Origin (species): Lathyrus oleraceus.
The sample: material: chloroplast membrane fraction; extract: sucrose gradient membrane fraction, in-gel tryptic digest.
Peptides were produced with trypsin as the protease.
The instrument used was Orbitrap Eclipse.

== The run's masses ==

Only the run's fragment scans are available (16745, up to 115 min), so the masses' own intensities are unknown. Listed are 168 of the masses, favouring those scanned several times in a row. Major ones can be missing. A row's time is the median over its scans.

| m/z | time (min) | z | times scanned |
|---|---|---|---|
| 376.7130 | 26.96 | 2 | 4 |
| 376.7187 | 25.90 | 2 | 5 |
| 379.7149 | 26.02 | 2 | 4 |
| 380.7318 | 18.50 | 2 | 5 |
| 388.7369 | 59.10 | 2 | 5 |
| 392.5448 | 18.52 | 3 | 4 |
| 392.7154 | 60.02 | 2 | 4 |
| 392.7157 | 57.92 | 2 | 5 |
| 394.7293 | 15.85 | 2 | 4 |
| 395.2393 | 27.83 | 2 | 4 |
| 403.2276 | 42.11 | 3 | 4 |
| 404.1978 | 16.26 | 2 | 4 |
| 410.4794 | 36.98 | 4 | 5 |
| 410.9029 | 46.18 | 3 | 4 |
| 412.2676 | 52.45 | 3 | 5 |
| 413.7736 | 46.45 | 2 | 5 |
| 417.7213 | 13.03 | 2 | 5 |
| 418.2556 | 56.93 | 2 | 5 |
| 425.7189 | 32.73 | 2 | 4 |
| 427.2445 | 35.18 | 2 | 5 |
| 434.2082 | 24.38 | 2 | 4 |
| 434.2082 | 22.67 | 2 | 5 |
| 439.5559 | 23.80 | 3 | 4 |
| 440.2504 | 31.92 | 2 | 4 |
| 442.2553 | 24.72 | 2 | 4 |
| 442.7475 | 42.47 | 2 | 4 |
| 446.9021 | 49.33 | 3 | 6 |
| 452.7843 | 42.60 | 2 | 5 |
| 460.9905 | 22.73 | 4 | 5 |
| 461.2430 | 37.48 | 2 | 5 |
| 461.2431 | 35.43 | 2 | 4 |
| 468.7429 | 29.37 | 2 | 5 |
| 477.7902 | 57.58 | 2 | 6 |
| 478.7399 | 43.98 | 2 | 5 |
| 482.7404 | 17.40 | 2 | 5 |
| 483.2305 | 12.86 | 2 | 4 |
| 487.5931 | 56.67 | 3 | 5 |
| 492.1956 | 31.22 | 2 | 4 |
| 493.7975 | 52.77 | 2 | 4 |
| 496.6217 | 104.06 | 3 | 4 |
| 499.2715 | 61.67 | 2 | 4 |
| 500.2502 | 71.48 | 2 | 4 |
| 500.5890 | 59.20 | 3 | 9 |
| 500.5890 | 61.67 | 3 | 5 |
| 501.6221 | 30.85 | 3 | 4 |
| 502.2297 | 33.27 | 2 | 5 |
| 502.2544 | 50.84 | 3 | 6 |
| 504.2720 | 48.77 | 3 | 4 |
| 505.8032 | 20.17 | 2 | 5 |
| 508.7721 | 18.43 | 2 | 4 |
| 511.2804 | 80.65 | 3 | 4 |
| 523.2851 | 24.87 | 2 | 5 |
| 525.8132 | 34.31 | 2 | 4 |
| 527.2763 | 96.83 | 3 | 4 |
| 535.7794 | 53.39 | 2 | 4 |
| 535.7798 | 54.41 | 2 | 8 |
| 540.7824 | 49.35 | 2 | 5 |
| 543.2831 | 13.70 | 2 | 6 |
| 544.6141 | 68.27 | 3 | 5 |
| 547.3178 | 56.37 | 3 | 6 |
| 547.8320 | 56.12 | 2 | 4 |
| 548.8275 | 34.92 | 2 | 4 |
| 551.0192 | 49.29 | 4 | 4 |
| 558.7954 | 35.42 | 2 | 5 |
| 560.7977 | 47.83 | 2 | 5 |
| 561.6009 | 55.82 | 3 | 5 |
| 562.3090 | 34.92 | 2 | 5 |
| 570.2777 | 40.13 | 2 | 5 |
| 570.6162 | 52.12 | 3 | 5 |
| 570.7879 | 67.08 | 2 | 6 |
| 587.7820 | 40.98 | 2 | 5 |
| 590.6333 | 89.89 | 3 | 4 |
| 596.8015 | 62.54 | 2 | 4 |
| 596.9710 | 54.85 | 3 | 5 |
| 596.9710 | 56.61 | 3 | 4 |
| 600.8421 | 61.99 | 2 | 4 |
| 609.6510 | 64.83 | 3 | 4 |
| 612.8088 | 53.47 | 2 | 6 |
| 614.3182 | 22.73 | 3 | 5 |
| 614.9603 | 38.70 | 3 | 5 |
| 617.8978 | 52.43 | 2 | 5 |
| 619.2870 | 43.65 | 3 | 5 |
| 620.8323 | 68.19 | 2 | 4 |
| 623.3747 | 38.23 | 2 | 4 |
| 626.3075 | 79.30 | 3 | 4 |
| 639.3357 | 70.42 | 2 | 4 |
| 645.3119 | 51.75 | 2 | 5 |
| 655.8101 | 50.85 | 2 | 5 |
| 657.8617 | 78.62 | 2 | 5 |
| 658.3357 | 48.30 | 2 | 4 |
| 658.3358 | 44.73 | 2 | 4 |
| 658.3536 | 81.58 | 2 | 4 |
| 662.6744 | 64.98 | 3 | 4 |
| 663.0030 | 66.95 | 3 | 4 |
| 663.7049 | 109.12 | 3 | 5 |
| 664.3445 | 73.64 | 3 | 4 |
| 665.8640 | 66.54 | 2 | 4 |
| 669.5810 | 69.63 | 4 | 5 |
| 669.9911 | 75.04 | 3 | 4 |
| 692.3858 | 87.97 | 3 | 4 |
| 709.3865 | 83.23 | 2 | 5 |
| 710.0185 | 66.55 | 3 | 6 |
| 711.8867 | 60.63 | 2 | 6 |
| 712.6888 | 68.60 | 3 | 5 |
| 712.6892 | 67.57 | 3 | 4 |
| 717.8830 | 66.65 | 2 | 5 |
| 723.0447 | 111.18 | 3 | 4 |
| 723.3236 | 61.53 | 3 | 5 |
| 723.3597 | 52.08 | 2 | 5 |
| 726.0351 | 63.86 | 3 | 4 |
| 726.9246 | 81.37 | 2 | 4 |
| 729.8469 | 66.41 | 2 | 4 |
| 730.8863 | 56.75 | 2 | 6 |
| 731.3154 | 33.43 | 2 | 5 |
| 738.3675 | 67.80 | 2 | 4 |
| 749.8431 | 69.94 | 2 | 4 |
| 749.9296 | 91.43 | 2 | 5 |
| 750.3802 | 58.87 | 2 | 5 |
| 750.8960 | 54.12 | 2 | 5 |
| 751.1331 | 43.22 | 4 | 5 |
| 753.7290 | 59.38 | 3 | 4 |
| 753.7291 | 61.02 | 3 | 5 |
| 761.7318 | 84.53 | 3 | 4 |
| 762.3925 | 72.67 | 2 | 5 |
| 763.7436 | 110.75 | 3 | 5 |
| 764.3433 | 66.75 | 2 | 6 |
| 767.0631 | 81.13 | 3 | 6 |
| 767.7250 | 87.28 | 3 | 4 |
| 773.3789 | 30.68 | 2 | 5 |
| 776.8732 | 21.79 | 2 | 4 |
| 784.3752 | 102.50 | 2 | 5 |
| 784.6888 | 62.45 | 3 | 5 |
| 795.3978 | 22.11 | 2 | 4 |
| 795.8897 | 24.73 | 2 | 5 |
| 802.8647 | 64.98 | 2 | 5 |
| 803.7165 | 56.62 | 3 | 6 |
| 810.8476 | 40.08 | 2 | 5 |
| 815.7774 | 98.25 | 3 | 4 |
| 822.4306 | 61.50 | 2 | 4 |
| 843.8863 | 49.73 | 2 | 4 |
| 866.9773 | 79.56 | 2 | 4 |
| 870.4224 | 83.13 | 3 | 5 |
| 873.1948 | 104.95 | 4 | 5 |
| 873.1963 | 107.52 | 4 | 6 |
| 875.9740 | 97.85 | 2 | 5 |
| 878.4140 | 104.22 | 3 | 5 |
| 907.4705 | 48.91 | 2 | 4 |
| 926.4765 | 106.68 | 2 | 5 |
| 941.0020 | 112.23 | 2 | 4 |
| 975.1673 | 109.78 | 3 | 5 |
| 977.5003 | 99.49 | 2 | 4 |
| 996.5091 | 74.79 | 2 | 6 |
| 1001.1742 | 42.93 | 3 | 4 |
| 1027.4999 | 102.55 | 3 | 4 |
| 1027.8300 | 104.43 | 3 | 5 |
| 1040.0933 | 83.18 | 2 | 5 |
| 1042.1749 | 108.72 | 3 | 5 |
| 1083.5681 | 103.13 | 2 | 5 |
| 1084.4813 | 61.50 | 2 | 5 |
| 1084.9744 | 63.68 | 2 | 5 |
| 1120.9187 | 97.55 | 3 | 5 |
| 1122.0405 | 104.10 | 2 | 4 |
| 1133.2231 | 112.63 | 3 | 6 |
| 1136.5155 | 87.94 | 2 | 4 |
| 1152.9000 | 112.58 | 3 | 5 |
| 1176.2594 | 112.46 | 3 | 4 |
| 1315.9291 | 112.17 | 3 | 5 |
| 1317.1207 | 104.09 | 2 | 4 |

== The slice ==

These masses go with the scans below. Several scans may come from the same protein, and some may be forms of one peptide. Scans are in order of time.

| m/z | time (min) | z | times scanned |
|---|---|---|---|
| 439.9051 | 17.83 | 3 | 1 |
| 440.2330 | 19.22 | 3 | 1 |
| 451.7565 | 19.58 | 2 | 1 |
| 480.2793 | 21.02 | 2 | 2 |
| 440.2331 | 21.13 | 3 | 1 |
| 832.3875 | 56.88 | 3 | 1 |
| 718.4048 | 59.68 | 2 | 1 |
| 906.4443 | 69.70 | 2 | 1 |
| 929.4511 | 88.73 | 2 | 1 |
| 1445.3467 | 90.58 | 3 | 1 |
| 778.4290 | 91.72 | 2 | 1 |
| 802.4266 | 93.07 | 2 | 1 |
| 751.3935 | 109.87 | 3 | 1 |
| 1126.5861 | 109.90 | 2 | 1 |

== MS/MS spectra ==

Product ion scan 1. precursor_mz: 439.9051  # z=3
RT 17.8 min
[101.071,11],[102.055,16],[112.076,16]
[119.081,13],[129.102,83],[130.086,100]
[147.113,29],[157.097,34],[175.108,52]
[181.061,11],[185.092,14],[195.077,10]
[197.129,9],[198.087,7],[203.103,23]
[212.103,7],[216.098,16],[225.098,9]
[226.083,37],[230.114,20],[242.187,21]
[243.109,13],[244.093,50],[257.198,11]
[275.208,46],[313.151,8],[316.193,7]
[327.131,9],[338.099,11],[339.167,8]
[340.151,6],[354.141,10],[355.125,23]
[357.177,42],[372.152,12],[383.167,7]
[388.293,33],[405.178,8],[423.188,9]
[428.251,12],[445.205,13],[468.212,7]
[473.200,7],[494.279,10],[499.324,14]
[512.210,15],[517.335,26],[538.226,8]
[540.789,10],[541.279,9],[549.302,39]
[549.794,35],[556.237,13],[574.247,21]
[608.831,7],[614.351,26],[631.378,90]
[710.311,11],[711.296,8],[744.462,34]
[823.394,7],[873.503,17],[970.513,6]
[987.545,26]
Best hit: TTQNEINELKK (almost certain, 99%)
Fragment matches: immonium Q at 101.071; immonium E at 102.055; y1-H2O at 129.102; y1-NH3 at 130.086; y1 at 147.113; a2 at 175.108; b2-H2O at 185.092; b2 at 203.103; TQ-H2O internal at 212.103; NE-CO internal at 216.098; NE-H2O internal at 226.083; TQ internal at 230.114; LK internal at 242.187; QN internal at 243.109; NE internal at 244.093; y2-H2O at 257.198; y2 at 275.208; b3-H2O at 313.151; y5(2+) at 316.193; NEI-H2O internal at 339.167; QNE-H2O internal at 354.141; NEI internal at 357.177; QNE internal at 372.152; y3 at 388.293; y7-H2O(2+) at 428.251; b4 at 445.205; TQNE internal at 473.200; y8(2+) at 494.279; y4-H2O at 499.324; y4 at 517.335; y9-H2O(2+) at 549.302; y9-NH3(2+) at 549.794; b5-H2O at 556.237; b5 at 574.247; y10(2+) at 608.831; y5-NH3 at 614.351; y5 at 631.378; y6 at 744.462; y7 at 873.503; y8-NH3 at 970.513; y8 at 987.545

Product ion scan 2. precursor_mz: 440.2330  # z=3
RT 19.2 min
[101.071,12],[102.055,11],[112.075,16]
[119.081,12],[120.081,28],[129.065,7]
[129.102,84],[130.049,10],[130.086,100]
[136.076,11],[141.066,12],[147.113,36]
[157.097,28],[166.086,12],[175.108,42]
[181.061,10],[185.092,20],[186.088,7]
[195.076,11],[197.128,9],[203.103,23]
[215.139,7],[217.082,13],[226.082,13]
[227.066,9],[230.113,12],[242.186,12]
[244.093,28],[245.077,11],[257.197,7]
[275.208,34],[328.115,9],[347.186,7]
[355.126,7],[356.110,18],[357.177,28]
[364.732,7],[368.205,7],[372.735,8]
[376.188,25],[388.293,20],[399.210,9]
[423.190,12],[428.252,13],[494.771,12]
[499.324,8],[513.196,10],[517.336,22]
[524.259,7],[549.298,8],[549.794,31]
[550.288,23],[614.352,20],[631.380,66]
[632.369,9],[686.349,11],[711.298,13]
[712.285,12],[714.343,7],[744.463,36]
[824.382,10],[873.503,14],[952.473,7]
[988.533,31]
Relative to scan 1, this peptide measures about 0.98 Da heavier. The peaks in common include scan 1's b2, y1, y2, y3, y4, y5, y6 and y7. Shifted by that mass, divided by the ion's charge: that scan's y8 to 988.533, y8(2+) to 494.771.
Best hit: TTQN[Deamidated]EINELKK (almost certain, 98%)
Fragment matches: immonium Q at 101.071; immonium E at 102.055; y1-H2O at 129.102; y1-NH3 at 130.086; y1 at 147.113; a2 at 175.108; b2-H2O at 185.092; b2 at 203.103; N[Deamidated]E-CO internal at 217.082; N[Deamidated]E-H2O internal at 227.066; TQ internal at 230.113; LK internal at 242.186; QN[Deamidated] internal at 244.093; N[Deamidated]E internal at 245.077; y2-H2O at 257.197; y2 at 275.208; EIN internal at 357.177; y6(2+) at 372.735; y3 at 388.293; y7-H2O(2+) at 428.252; y8(2+) at 494.771; y4-H2O at 499.324; y4 at 517.336; y9-H2O(2+) at 549.794; y9-NH3(2+) at 550.288; y5-NH3 at 614.352; y5 at 631.380; y6 at 744.463; y7 at 873.503; y8 at 988.533

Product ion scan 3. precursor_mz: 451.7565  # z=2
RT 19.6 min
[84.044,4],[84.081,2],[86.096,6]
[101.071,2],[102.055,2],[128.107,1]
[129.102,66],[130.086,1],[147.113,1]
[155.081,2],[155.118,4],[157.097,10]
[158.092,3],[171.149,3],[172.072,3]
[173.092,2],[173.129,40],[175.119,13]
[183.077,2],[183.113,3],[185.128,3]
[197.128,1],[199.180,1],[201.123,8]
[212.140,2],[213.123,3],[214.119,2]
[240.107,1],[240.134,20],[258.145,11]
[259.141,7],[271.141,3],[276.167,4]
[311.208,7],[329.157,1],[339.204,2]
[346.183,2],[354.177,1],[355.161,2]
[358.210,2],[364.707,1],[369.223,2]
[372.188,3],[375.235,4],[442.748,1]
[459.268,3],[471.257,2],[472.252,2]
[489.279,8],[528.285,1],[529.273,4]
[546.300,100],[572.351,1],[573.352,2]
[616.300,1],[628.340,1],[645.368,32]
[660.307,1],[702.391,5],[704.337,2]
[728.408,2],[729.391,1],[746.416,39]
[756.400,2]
Best hit: GVTVGNVTR (almost certain, 99%)
Fragment matches: a2 at 129.102; b2 at 157.097; y1-NH3 at 158.092; GN internal at 172.072; VT-CO internal at 173.129; y1 at 175.119; VT-H2O internal at 183.113; VT internal at 201.123; NV internal at 214.119; b3-H2O at 240.134; b3 at 258.145; y2-NH3 at 259.141; VGN internal at 271.141; y2 at 276.167; b4-H2O at 339.204; y3-NH3 at 358.210; y7-H2O(2+) at 364.707; TVGN internal at 372.188; y3 at 375.235; prec-H2O(2+) at 442.748; y4-NH3 at 472.252; y4 at 489.279; y5-NH3 at 529.273; y5 at 546.300; y6-NH3 at 628.340; y6 at 645.368; y7-NH3 at 729.391; y7 at 746.416

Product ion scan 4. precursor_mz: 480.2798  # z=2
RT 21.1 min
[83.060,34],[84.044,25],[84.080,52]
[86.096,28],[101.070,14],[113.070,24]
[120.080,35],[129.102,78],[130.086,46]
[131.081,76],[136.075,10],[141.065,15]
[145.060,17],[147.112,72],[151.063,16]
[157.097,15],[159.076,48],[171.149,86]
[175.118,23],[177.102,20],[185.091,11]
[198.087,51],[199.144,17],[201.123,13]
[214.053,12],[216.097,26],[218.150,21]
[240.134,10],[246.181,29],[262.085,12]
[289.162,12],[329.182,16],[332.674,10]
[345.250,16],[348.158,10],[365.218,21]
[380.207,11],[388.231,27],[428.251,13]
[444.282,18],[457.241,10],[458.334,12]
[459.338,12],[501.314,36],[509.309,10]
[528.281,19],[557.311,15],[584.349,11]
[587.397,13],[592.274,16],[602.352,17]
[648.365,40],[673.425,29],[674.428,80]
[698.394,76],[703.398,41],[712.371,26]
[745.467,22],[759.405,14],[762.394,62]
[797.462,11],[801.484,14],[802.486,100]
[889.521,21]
Best hit: ASGASQLVVK (almost certain, 99%)
Fragment matches: immonium Q-NH3 at 84.044; immonium K-NH3 at 84.080; immonium L/I at 86.096; immonium Q at 101.070; y1-H2O at 129.102; y1-NH3 at 130.086; a2 at 131.081; b2-H2O at 141.065; y1 at 147.112; b2 at 159.076; b3-H2O at 198.087; b3 at 216.097; y2 at 246.181; SQL internal at 329.182; y3 at 345.250; SQLV internal at 428.251; y4 at 458.334; y6 at 673.425; y8 at 801.484

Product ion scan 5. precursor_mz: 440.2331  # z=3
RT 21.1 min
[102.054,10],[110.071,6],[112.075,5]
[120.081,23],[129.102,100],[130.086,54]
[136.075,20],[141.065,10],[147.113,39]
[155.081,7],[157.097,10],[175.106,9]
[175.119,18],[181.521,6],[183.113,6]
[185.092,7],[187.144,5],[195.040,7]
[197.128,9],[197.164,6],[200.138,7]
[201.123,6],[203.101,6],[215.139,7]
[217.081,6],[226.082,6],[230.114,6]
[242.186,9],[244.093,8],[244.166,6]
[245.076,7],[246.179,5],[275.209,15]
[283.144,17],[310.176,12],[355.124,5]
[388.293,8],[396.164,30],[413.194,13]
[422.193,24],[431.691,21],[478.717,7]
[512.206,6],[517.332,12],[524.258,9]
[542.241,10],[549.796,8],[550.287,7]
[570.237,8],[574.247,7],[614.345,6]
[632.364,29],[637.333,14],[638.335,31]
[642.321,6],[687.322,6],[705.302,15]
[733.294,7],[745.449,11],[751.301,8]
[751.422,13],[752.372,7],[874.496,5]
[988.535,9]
Same precursor as scan 2, but 2 min later. A modification may sit on another residue here, which would move the fragments between the two sites. Shared peaks include that scan's b2, y1, y2, y3, y4 and y8.
Best hit: TTQNEIN[Deamidated]ELKK (almost certain, 99%)
Fragment matches: immonium E at 102.054; y1-H2O at 129.102; y1-NH3 at 130.086; y1 at 147.113; a2 at 175.106; b2-H2O at 185.092; b2 at 203.101; y2 at 275.209; y3 at 388.293; y4 at 517.332; y9-H2O(2+) at 549.796; y9-NH3(2+) at 550.287; b5 at 574.247; y5-H2O at 614.345; y5 at 632.364; b6 at 687.322; y6 at 745.449; y7 at 874.496; y8 at 988.535

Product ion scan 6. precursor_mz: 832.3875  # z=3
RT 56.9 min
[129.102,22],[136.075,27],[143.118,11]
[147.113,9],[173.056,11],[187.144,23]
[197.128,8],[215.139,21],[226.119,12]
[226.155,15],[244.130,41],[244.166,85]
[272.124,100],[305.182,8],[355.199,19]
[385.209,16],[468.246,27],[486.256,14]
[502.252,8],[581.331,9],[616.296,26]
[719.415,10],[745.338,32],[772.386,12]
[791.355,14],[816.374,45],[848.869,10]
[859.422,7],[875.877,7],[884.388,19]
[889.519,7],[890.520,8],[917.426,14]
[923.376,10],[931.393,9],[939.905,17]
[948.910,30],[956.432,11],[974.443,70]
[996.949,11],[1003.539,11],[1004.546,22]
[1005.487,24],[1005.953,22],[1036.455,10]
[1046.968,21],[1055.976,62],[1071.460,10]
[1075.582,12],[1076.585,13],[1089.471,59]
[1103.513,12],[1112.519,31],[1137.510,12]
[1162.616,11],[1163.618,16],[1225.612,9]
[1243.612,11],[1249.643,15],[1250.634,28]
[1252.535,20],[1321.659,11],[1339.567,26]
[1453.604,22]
Best hit: DGVITLEADKNSYDGTAENEEPK (almost certain, 99%)
Fragment matches: y1-H2O at 129.102; immonium Y at 136.075; y1 at 147.113; b2 at 173.056; IT-CO internal at 187.144; IT-H2O internal at 197.128; IT internal at 215.139; y2-H2O at 226.155; a3 at 244.130; y2 at 244.166; b3 at 272.124; y3-H2O at 355.199; b4 at 385.209; b5-H2O at 468.246; b5 at 486.256; y4 at 502.252; b6-H2O at 581.331; y5 at 616.296; y6 at 745.338; y14(2+) at 791.355; y7 at 816.374; y15(2+) at 848.869; y16-NH3(2+) at 875.877; y16(2+) at 884.388; y8 at 917.426; y17-H2O(2+) at 939.905; y17(2+) at 948.910; y9-H2O at 956.432; y9 at 974.443; y19-H2O(2+) at 1046.968; y19(2+) at 1055.976; y10-H2O at 1071.460; y10 at 1089.471; y20-H2O(2+) at 1103.513; y20(2+) at 1112.519; b12-H2O at 1225.612; b12 at 1243.612; y11 at 1252.535; y12 at 1339.567; y13 at 1453.604

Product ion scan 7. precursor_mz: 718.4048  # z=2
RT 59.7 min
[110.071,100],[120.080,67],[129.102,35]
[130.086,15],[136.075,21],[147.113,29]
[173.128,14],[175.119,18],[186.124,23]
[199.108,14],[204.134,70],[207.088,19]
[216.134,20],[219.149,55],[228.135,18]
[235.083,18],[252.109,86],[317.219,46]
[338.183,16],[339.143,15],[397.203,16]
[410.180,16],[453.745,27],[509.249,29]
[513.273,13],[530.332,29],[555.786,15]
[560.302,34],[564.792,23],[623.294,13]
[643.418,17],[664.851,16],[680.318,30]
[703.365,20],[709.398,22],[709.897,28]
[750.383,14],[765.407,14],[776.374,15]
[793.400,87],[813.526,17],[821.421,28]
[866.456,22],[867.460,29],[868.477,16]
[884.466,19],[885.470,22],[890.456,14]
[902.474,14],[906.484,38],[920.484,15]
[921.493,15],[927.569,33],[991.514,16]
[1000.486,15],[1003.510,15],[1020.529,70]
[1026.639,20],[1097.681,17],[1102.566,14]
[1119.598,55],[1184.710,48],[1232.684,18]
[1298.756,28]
Best hit: HNSAVNGLINVIGK (almost certain, 99%)
Fragment matches: immonium H at 110.071; y1-H2O at 129.102; y1-NH3 at 130.086; y1 at 147.113; y2-H2O at 186.124; y2 at 204.134; IN internal at 228.135; b2-NH3 at 235.083; b2 at 252.109; y3 at 317.219; b3 at 339.143; b8(2+) at 397.203; b4 at 410.180; b9(2+) at 453.745; b5 at 509.249; y5 at 530.332; b11(2+) at 560.302; b6 at 623.294; y6 at 643.418; b7 at 680.318; prec-H2O(2+) at 709.398; prec-NH3(2+) at 709.897; a8 at 765.407; b8-NH3 at 776.374; b8 at 793.400; y8 at 813.526; b9 at 906.484; y9 at 927.569; b10-NH3 at 1003.510; b10 at 1020.529; y10 at 1026.639; y11 at 1097.681; b11-NH3 at 1102.566; b11 at 1119.598; y12 at 1184.710; b12 at 1232.684; y13 at 1298.756

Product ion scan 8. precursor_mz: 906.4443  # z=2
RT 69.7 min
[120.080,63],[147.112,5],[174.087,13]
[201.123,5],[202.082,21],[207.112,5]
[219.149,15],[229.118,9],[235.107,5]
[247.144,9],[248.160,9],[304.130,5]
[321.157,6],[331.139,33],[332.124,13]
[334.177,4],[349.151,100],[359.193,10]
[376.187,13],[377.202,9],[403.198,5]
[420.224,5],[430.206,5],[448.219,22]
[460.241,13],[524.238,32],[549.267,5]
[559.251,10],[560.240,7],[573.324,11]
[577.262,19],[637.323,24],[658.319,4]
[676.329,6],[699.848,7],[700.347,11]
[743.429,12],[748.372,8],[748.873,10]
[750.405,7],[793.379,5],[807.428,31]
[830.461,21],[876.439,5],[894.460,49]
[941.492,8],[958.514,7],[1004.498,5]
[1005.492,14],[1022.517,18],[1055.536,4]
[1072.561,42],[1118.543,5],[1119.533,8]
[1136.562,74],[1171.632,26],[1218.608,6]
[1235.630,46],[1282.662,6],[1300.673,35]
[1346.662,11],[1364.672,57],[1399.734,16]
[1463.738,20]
Best hit: NSFVEVNQSGLLM[Oxidation]ETK (almost certain, 99%)
Fragment matches: immonium F at 120.080; y1 at 147.112; a2 at 174.087; VE-CO internal at 201.123; b2 at 202.082; SF-CO internal at 207.112; FV-CO internal at 219.149; VE internal at 229.118; SF internal at 235.107; FV internal at 247.144; y2 at 248.160; a3 at 321.157; b3-H2O at 331.139; b3-NH3 at 332.124; SFV internal at 334.177; b3 at 349.151; y3-H2O at 359.193; FVE internal at 376.187; y3 at 377.202; a4 at 420.224; b4-H2O at 430.206; b4 at 448.219; y4-CH4SO at 460.241; y4 at 524.238; a5 at 549.267; b5-H2O at 559.251; b5-NH3 at 560.240; y5-CH4SO at 573.324; b5 at 577.262; y5 at 637.323; b6-H2O at 658.319; b6 at 676.329; y7-CH4SO at 743.429; y6 at 750.405; y7 at 807.428; y8-CH4SO at 830.461; y8 at 894.460; y9-CH4SO at 958.514; y9-H2O at 1004.498; y9-NH3 at 1005.492; y9 at 1022.517; y10-CH4SO at 1072.561; y10-H2O at 1118.543; y10-NH3 at 1119.533; y10 at 1136.562; y11-CH4SO at 1171.632; y11-NH3 at 1218.608; y11 at 1235.630; y12-CH4SO at 1300.673; y12-H2O at 1346.662; y12 at 1364.672; y13-CH4SO at 1399.734; y13 at 1463.738

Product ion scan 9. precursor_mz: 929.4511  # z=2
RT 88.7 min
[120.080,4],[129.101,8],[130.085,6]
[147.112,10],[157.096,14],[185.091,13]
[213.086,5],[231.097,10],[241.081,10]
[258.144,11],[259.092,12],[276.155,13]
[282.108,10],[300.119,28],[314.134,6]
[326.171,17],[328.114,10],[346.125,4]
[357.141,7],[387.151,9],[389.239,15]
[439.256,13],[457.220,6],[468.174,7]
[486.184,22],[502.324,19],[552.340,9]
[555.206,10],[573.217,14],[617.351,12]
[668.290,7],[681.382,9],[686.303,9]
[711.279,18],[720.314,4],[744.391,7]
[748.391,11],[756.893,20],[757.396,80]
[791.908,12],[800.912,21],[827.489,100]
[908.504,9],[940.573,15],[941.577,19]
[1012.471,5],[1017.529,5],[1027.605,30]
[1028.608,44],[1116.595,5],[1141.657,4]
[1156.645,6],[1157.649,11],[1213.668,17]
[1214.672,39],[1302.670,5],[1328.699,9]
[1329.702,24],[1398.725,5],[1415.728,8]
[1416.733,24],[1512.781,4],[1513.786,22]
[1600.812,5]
Best hit: EESPSDGESLPLDLLEK (almost certain, 99%)
Fragment matches: y1-H2O at 129.101; y1-NH3 at 130.085; y1 at 147.112; a2 at 231.097; b2-H2O at 241.081; y2-H2O at 258.144; b2 at 259.092; y2 at 276.155; PSD-H2O internal at 282.108; PSD internal at 300.119; ESP internal at 314.134; PLD internal at 326.171; b3-H2O at 328.114; b3 at 346.125; PSDG internal at 357.141; SPSD internal at 387.151; y3 at 389.239; LPLD internal at 439.256; PSDGE internal at 486.184; y4 at 502.324; PLDLL internal at 552.340; PSDGES internal at 573.217; y5 at 617.351; PLDLLE internal at 681.382; y14(2+) at 756.893; y7 at 827.489; y8 at 940.573; y9 at 1027.605; y10 at 1156.645; y11 at 1213.668; y12 at 1328.699; y13 at 1415.728; y14 at 1512.781

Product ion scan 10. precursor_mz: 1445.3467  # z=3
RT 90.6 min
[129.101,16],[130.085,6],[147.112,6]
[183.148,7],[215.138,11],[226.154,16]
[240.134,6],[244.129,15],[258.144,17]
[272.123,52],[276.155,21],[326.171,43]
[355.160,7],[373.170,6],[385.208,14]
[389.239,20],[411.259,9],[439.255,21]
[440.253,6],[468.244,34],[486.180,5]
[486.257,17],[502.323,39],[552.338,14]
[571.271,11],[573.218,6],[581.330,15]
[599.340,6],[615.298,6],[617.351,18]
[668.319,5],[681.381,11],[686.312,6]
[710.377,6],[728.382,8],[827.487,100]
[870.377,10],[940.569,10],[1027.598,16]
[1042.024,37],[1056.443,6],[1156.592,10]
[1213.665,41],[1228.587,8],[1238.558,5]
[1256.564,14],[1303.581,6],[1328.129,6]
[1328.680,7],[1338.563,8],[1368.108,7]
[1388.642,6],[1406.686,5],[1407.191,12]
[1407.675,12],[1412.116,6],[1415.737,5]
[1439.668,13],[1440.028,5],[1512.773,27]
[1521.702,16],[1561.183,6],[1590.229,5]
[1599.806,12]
Compared with scan 6, this peptide measures about 1838.88 Da heavier. Shared peaks include scan 6's b3, b4, b5 and y1.
Best hit: DGVITLEADKNSYDGTAENEEPKEESPSDGESLPLDLLEK (almost certain, 99%)
Fragment matches: y1-H2O at 129.101; y1-NH3 at 130.085; y1 at 147.112; IT internal at 215.138; PK internal at 226.154; a3 at 244.129; y2-H2O at 258.144; b3 at 272.123; y2 at 276.155; PLD internal at 326.171; b4 at 385.208; y3 at 389.239; SLPL internal at 411.259; LPLD internal at 439.255; b5-H2O at 468.244; PSDGE internal at 486.180; b5 at 486.257; y4 at 502.323; PLDLL internal at 552.338; PKEES internal at 571.271; PSDGES internal at 573.218; b6-H2O at 581.330; b6 at 599.340; y5 at 617.351; PKEESP internal at 668.319; PLDLLE internal at 681.381; b7-H2O at 710.377; b7 at 728.382; y7 at 827.487; y8 at 940.569; y9 at 1027.598; y19(2+) at 1042.024; b11 at 1156.592; y11 at 1213.665; b24(2+) at 1303.581; y24(2+) at 1328.129; y12 at 1328.680; b25(2+) at 1368.108; b13 at 1406.686; y13 at 1415.737; prec-NH3(3+) at 1439.668; y14 at 1512.773; b14 at 1521.702; b29(2+) at 1561.183; y15 at 1599.806

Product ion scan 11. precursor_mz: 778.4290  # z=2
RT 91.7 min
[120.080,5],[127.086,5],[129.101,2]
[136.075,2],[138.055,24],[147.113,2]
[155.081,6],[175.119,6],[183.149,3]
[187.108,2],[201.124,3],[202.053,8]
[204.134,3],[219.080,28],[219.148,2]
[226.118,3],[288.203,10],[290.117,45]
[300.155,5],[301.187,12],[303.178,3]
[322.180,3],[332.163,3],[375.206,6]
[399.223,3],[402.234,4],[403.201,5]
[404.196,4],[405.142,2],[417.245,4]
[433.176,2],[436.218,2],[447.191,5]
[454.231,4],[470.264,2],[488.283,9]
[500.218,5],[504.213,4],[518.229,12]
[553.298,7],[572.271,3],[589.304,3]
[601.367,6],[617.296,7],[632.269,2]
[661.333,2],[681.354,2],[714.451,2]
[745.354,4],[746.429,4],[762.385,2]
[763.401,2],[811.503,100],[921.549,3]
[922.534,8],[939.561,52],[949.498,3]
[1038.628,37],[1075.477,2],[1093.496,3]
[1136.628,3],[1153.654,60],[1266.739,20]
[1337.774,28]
Best hit: AM[Oxidation]ALDVQPLLAEIR (almost certain, 99%)
Fragment matches: b2-CH4SO at 155.081; y1 at 175.119; b2 at 219.080; b3-CH4SO at 226.118; y2 at 288.203; b3 at 290.117; ALD internal at 300.155; M[Oxidation]AL internal at 332.163; a4 at 375.206; ALDV internal at 399.223; b4 at 403.201; y3 at 417.245; M[Oxidation]ALD internal at 447.191; b5-CH4SO at 454.231; y4 at 488.283; b5-H2O at 500.218; b5 at 518.229; b6-CH4SO at 553.298; a6 at 589.304; y5 at 601.367; b6 at 617.296; b7-CH4SO at 681.354; y6 at 714.451; b7 at 745.354; prec-CH4SO(2+) at 746.429; y7 at 811.503; y8-H2O at 921.549; y8-NH3 at 922.534; y8 at 939.561; y9 at 1038.628; y10-NH3 at 1136.628; y10 at 1153.654; y11 at 1266.739; y12 at 1337.774

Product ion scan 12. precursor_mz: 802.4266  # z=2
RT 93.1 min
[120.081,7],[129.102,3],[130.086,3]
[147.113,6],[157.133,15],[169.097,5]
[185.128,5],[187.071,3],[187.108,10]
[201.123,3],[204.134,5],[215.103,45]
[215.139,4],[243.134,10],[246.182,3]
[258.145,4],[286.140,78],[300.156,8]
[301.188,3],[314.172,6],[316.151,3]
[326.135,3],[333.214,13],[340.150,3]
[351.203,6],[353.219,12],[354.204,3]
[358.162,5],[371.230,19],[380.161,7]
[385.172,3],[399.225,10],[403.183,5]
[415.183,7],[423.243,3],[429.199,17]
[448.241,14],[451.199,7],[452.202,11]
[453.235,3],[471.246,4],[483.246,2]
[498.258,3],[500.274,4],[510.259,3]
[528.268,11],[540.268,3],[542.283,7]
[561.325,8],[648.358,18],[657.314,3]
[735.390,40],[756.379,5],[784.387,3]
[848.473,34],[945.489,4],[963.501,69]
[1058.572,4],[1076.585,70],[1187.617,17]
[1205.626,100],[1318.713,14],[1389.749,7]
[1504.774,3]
Best hit: VDAIELDLSSLDSVK (almost certain, 99%)
Fragment matches: y1-H2O at 129.102; y1-NH3 at 130.086; y1 at 147.113; AI-CO internal at 157.133; AI internal at 185.128; DA internal at 187.071; a2 at 187.108; LS internal at 201.123; b2 at 215.103; IE-CO internal at 215.139; IE internal at 243.134; y2 at 246.182; a3 at 258.145; b3 at 286.140; DAI internal at 300.156; AIE internal at 314.172; DLS internal at 316.151; y3 at 333.214; ELD-H2O internal at 340.150; ELD internal at 358.162; a4 at 371.230; b4 at 399.225; DLSS internal at 403.183; DAIE internal at 429.199; y4 at 448.241; IELD internal at 471.246; a5 at 500.274; b5-H2O at 510.259; b5 at 528.268; y5 at 561.325; y6 at 648.358; y7 at 735.390; b7 at 756.379; y8 at 848.473; y9-H2O at 945.489; y9 at 963.501; y10-H2O at 1058.572; y10 at 1076.585; y11-H2O at 1187.617; y11 at 1205.626; y12 at 1318.713; y13 at 1389.749; y14 at 1504.774

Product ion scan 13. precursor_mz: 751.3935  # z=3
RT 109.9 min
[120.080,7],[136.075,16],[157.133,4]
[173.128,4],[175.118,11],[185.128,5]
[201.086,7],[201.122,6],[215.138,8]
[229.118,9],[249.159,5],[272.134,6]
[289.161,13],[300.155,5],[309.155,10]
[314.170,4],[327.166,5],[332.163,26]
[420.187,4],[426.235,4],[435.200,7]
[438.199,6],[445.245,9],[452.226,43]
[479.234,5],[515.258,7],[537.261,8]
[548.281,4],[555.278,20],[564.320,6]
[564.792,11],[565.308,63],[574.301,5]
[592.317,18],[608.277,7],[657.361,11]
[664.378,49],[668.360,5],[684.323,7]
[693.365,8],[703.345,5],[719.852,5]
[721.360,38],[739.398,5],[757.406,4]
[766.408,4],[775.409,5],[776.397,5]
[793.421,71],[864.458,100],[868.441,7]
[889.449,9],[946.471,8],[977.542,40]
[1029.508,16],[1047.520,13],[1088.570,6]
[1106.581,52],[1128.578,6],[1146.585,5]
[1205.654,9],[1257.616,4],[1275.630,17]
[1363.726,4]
Best hit: LAM[Oxidation]LFEPAGTVEIAEVIYNR (almost certain, 99%)
Fragment matches: immonium F at 120.080; immonium Y at 136.075; a2 at 157.133; TV-CO internal at 173.128; y1 at 175.118; b2 at 185.128; AE internal at 201.086; TV internal at 201.122; VE internal at 229.118; y2-NH3 at 272.134; y2 at 289.161; AEV internal at 300.155; EIA internal at 314.170; PAGT internal at 327.166; b3 at 332.163; PAGTV internal at 426.235; y3-NH3 at 435.200; b4 at 445.245; y3 at 452.226; AM[Oxidation]LF internal at 479.234; y4-NH3 at 548.281; PAGTVE internal at 555.278; a5 at 564.320; y4 at 565.308; b5-H2O at 574.301; b5 at 592.317; b6-CH4SO at 657.361; y5 at 664.378; a6 at 693.365; b6-H2O at 703.345; b6 at 721.360; y14-H2O(2+) at 757.406; y14(2+) at 766.408; y6-H2O at 775.409; y6-NH3 at 776.397; y6 at 793.421; y7 at 864.458; b8 at 889.449; b9 at 946.471; y8 at 977.542; b10-H2O at 1029.508; b10 at 1047.520; y9-H2O at 1088.570; y9 at 1106.581; b11-H2O at 1128.578; b11 at 1146.585; y10 at 1205.654; b12-H2O at 1257.616; b12 at 1275.630; y12 at 1363.726

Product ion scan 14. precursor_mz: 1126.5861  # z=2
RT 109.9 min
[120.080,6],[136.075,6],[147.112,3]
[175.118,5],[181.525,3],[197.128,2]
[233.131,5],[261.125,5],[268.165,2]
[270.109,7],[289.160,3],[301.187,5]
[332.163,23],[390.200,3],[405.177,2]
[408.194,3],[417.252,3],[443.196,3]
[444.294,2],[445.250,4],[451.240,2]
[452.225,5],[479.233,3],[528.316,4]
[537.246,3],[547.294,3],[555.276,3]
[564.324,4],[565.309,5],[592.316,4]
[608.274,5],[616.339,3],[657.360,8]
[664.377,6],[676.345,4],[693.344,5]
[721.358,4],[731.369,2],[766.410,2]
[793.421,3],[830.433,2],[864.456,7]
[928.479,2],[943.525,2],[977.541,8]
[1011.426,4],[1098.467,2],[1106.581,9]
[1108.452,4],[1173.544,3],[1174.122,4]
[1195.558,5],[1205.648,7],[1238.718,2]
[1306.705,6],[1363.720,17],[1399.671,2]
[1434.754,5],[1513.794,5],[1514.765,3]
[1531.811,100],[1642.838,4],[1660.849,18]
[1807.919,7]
The same neutral mass as scan 13, at another charge and at about the same time. Recurring here: scan 13's y5, y6, y7, y8, y9, y10, y12 and y14(2+).
Best hit: LAM[Oxidation]LFEPAGTVEIAEVIYNR (almost certain, 99%)
Fragment matches: immonium F at 120.080; immonium Y at 136.075; y1 at 175.118; M[Oxidation]L-CO internal at 233.131; M[Oxidation]L internal at 261.125; b3-CH4SO at 268.165; y2 at 289.160; b3 at 332.163; LFE internal at 390.200; M[Oxidation]LF internal at 408.194; a4 at 417.252; b4 at 445.250; y3 at 452.225; AM[Oxidation]LF internal at 479.233; b5-CH4SO at 528.316; y4-H2O at 547.294; PAGTVE internal at 555.276; a5 at 564.324; y4 at 565.309; b5 at 592.316; b6-CH4SO at 657.360; y5 at 664.377; b6 at 721.358; y14(2+) at 766.410; y6 at 793.421; y7 at 864.456; y8 at 977.541; y9 at 1106.581; y10 at 1205.648; y11 at 1306.705; y12 at 1363.720; y13 at 1434.754; y14-H2O at 1513.794; y14 at 1531.811; y15-H2O at 1642.838; y15 at 1660.849; y16 at 1807.919

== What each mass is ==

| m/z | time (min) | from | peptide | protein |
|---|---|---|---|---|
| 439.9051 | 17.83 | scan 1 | TTQNEINELKK | Uncharacterized protein (A0A9D5AYX4) |
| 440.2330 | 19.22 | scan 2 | TTQN[Deamidated]EINELKK | Uncharacterized protein (A0A9D5AYX4) |
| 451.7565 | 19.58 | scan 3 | GVTVGNVTR | Protein TRIGALACTOSYLDIACYLGLYCEROL 2 (A0A9D5B2Y1) |
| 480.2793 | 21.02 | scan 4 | ASGASQLVVK | argininosuccinate synthase (A0A9D4XBQ5) |
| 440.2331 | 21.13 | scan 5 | TTQNEIN[Deamidated]ELKK | Uncharacterized protein (A0A9D5AYX4) |
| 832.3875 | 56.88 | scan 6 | DGVITLEADKNSYDGTAENEEPK | Cyanobacterial aminoacyl-tRNA synthetase CAAD domain-containing protein (A0A9D4YDW2) |
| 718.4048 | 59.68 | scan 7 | HNSAVNGLINVIGK | TIC32 |
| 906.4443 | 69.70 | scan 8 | NSFVEVNQSGLLM[Oxidation]ETK | Protein TRIGALACTOSYLDIACYLGLYCEROL 2 (A0A9D5B2Y1) |
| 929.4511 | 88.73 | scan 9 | EESPSDGESLPLDLLEK | Cyanobacterial aminoacyl-tRNA synthetase CAAD domain-containing protein (A0A9D4YDW2) |
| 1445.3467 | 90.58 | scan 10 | DGVITLEADKNSYDGTAENEEPKEESPSDGESLPLDLLEK | Cyanobacterial aminoacyl-tRNA synthetase CAAD domain-containing protein (A0A9D4YDW2) |
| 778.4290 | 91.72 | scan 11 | AM[Oxidation]ALDVQPLLAEIR | Protein TRIGALACTOSYLDIACYLGLYCEROL 2 (A0A9D5B2Y1) |
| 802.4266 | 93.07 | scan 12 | VDAIELDLSSLDSVK | TIC32 |
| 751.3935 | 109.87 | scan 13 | LAM[Oxidation]LFEPAGTVEIAEVIYNR | RRM domain-containing protein (A0A9D4WST4) |
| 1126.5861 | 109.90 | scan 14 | LAM[Oxidation]LFEPAGTVEIAEVIYNR | RRM domain-containing protein (A0A9D4WST4) |

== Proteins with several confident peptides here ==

- Scans 3, 8 and 11: 3 peptides of Protein TRIGALACTOSYLDIACYLGLYCEROL 2 (KIW84_020685, A0A9D5B2Y1). These scans cover residues 152-160, 184-199 and 286-299 of its 387 residues.
- Scans 6, 9 and 10: 3 peptides of Cyanobacterial aminoacyl-tRNA synthetase CAAD domain-containing protein (KIW84_023003, A0A9D4YDW2). These scans cover residues 156-195 of its 280 residues.
- Scans 7 and 12: 2 peptides of Short-chain dehydrogenase TIC 32, chloroplastic (TIC32, Q6RVV4). These scans cover residues 83-97 and 241-254 of its 316 residues.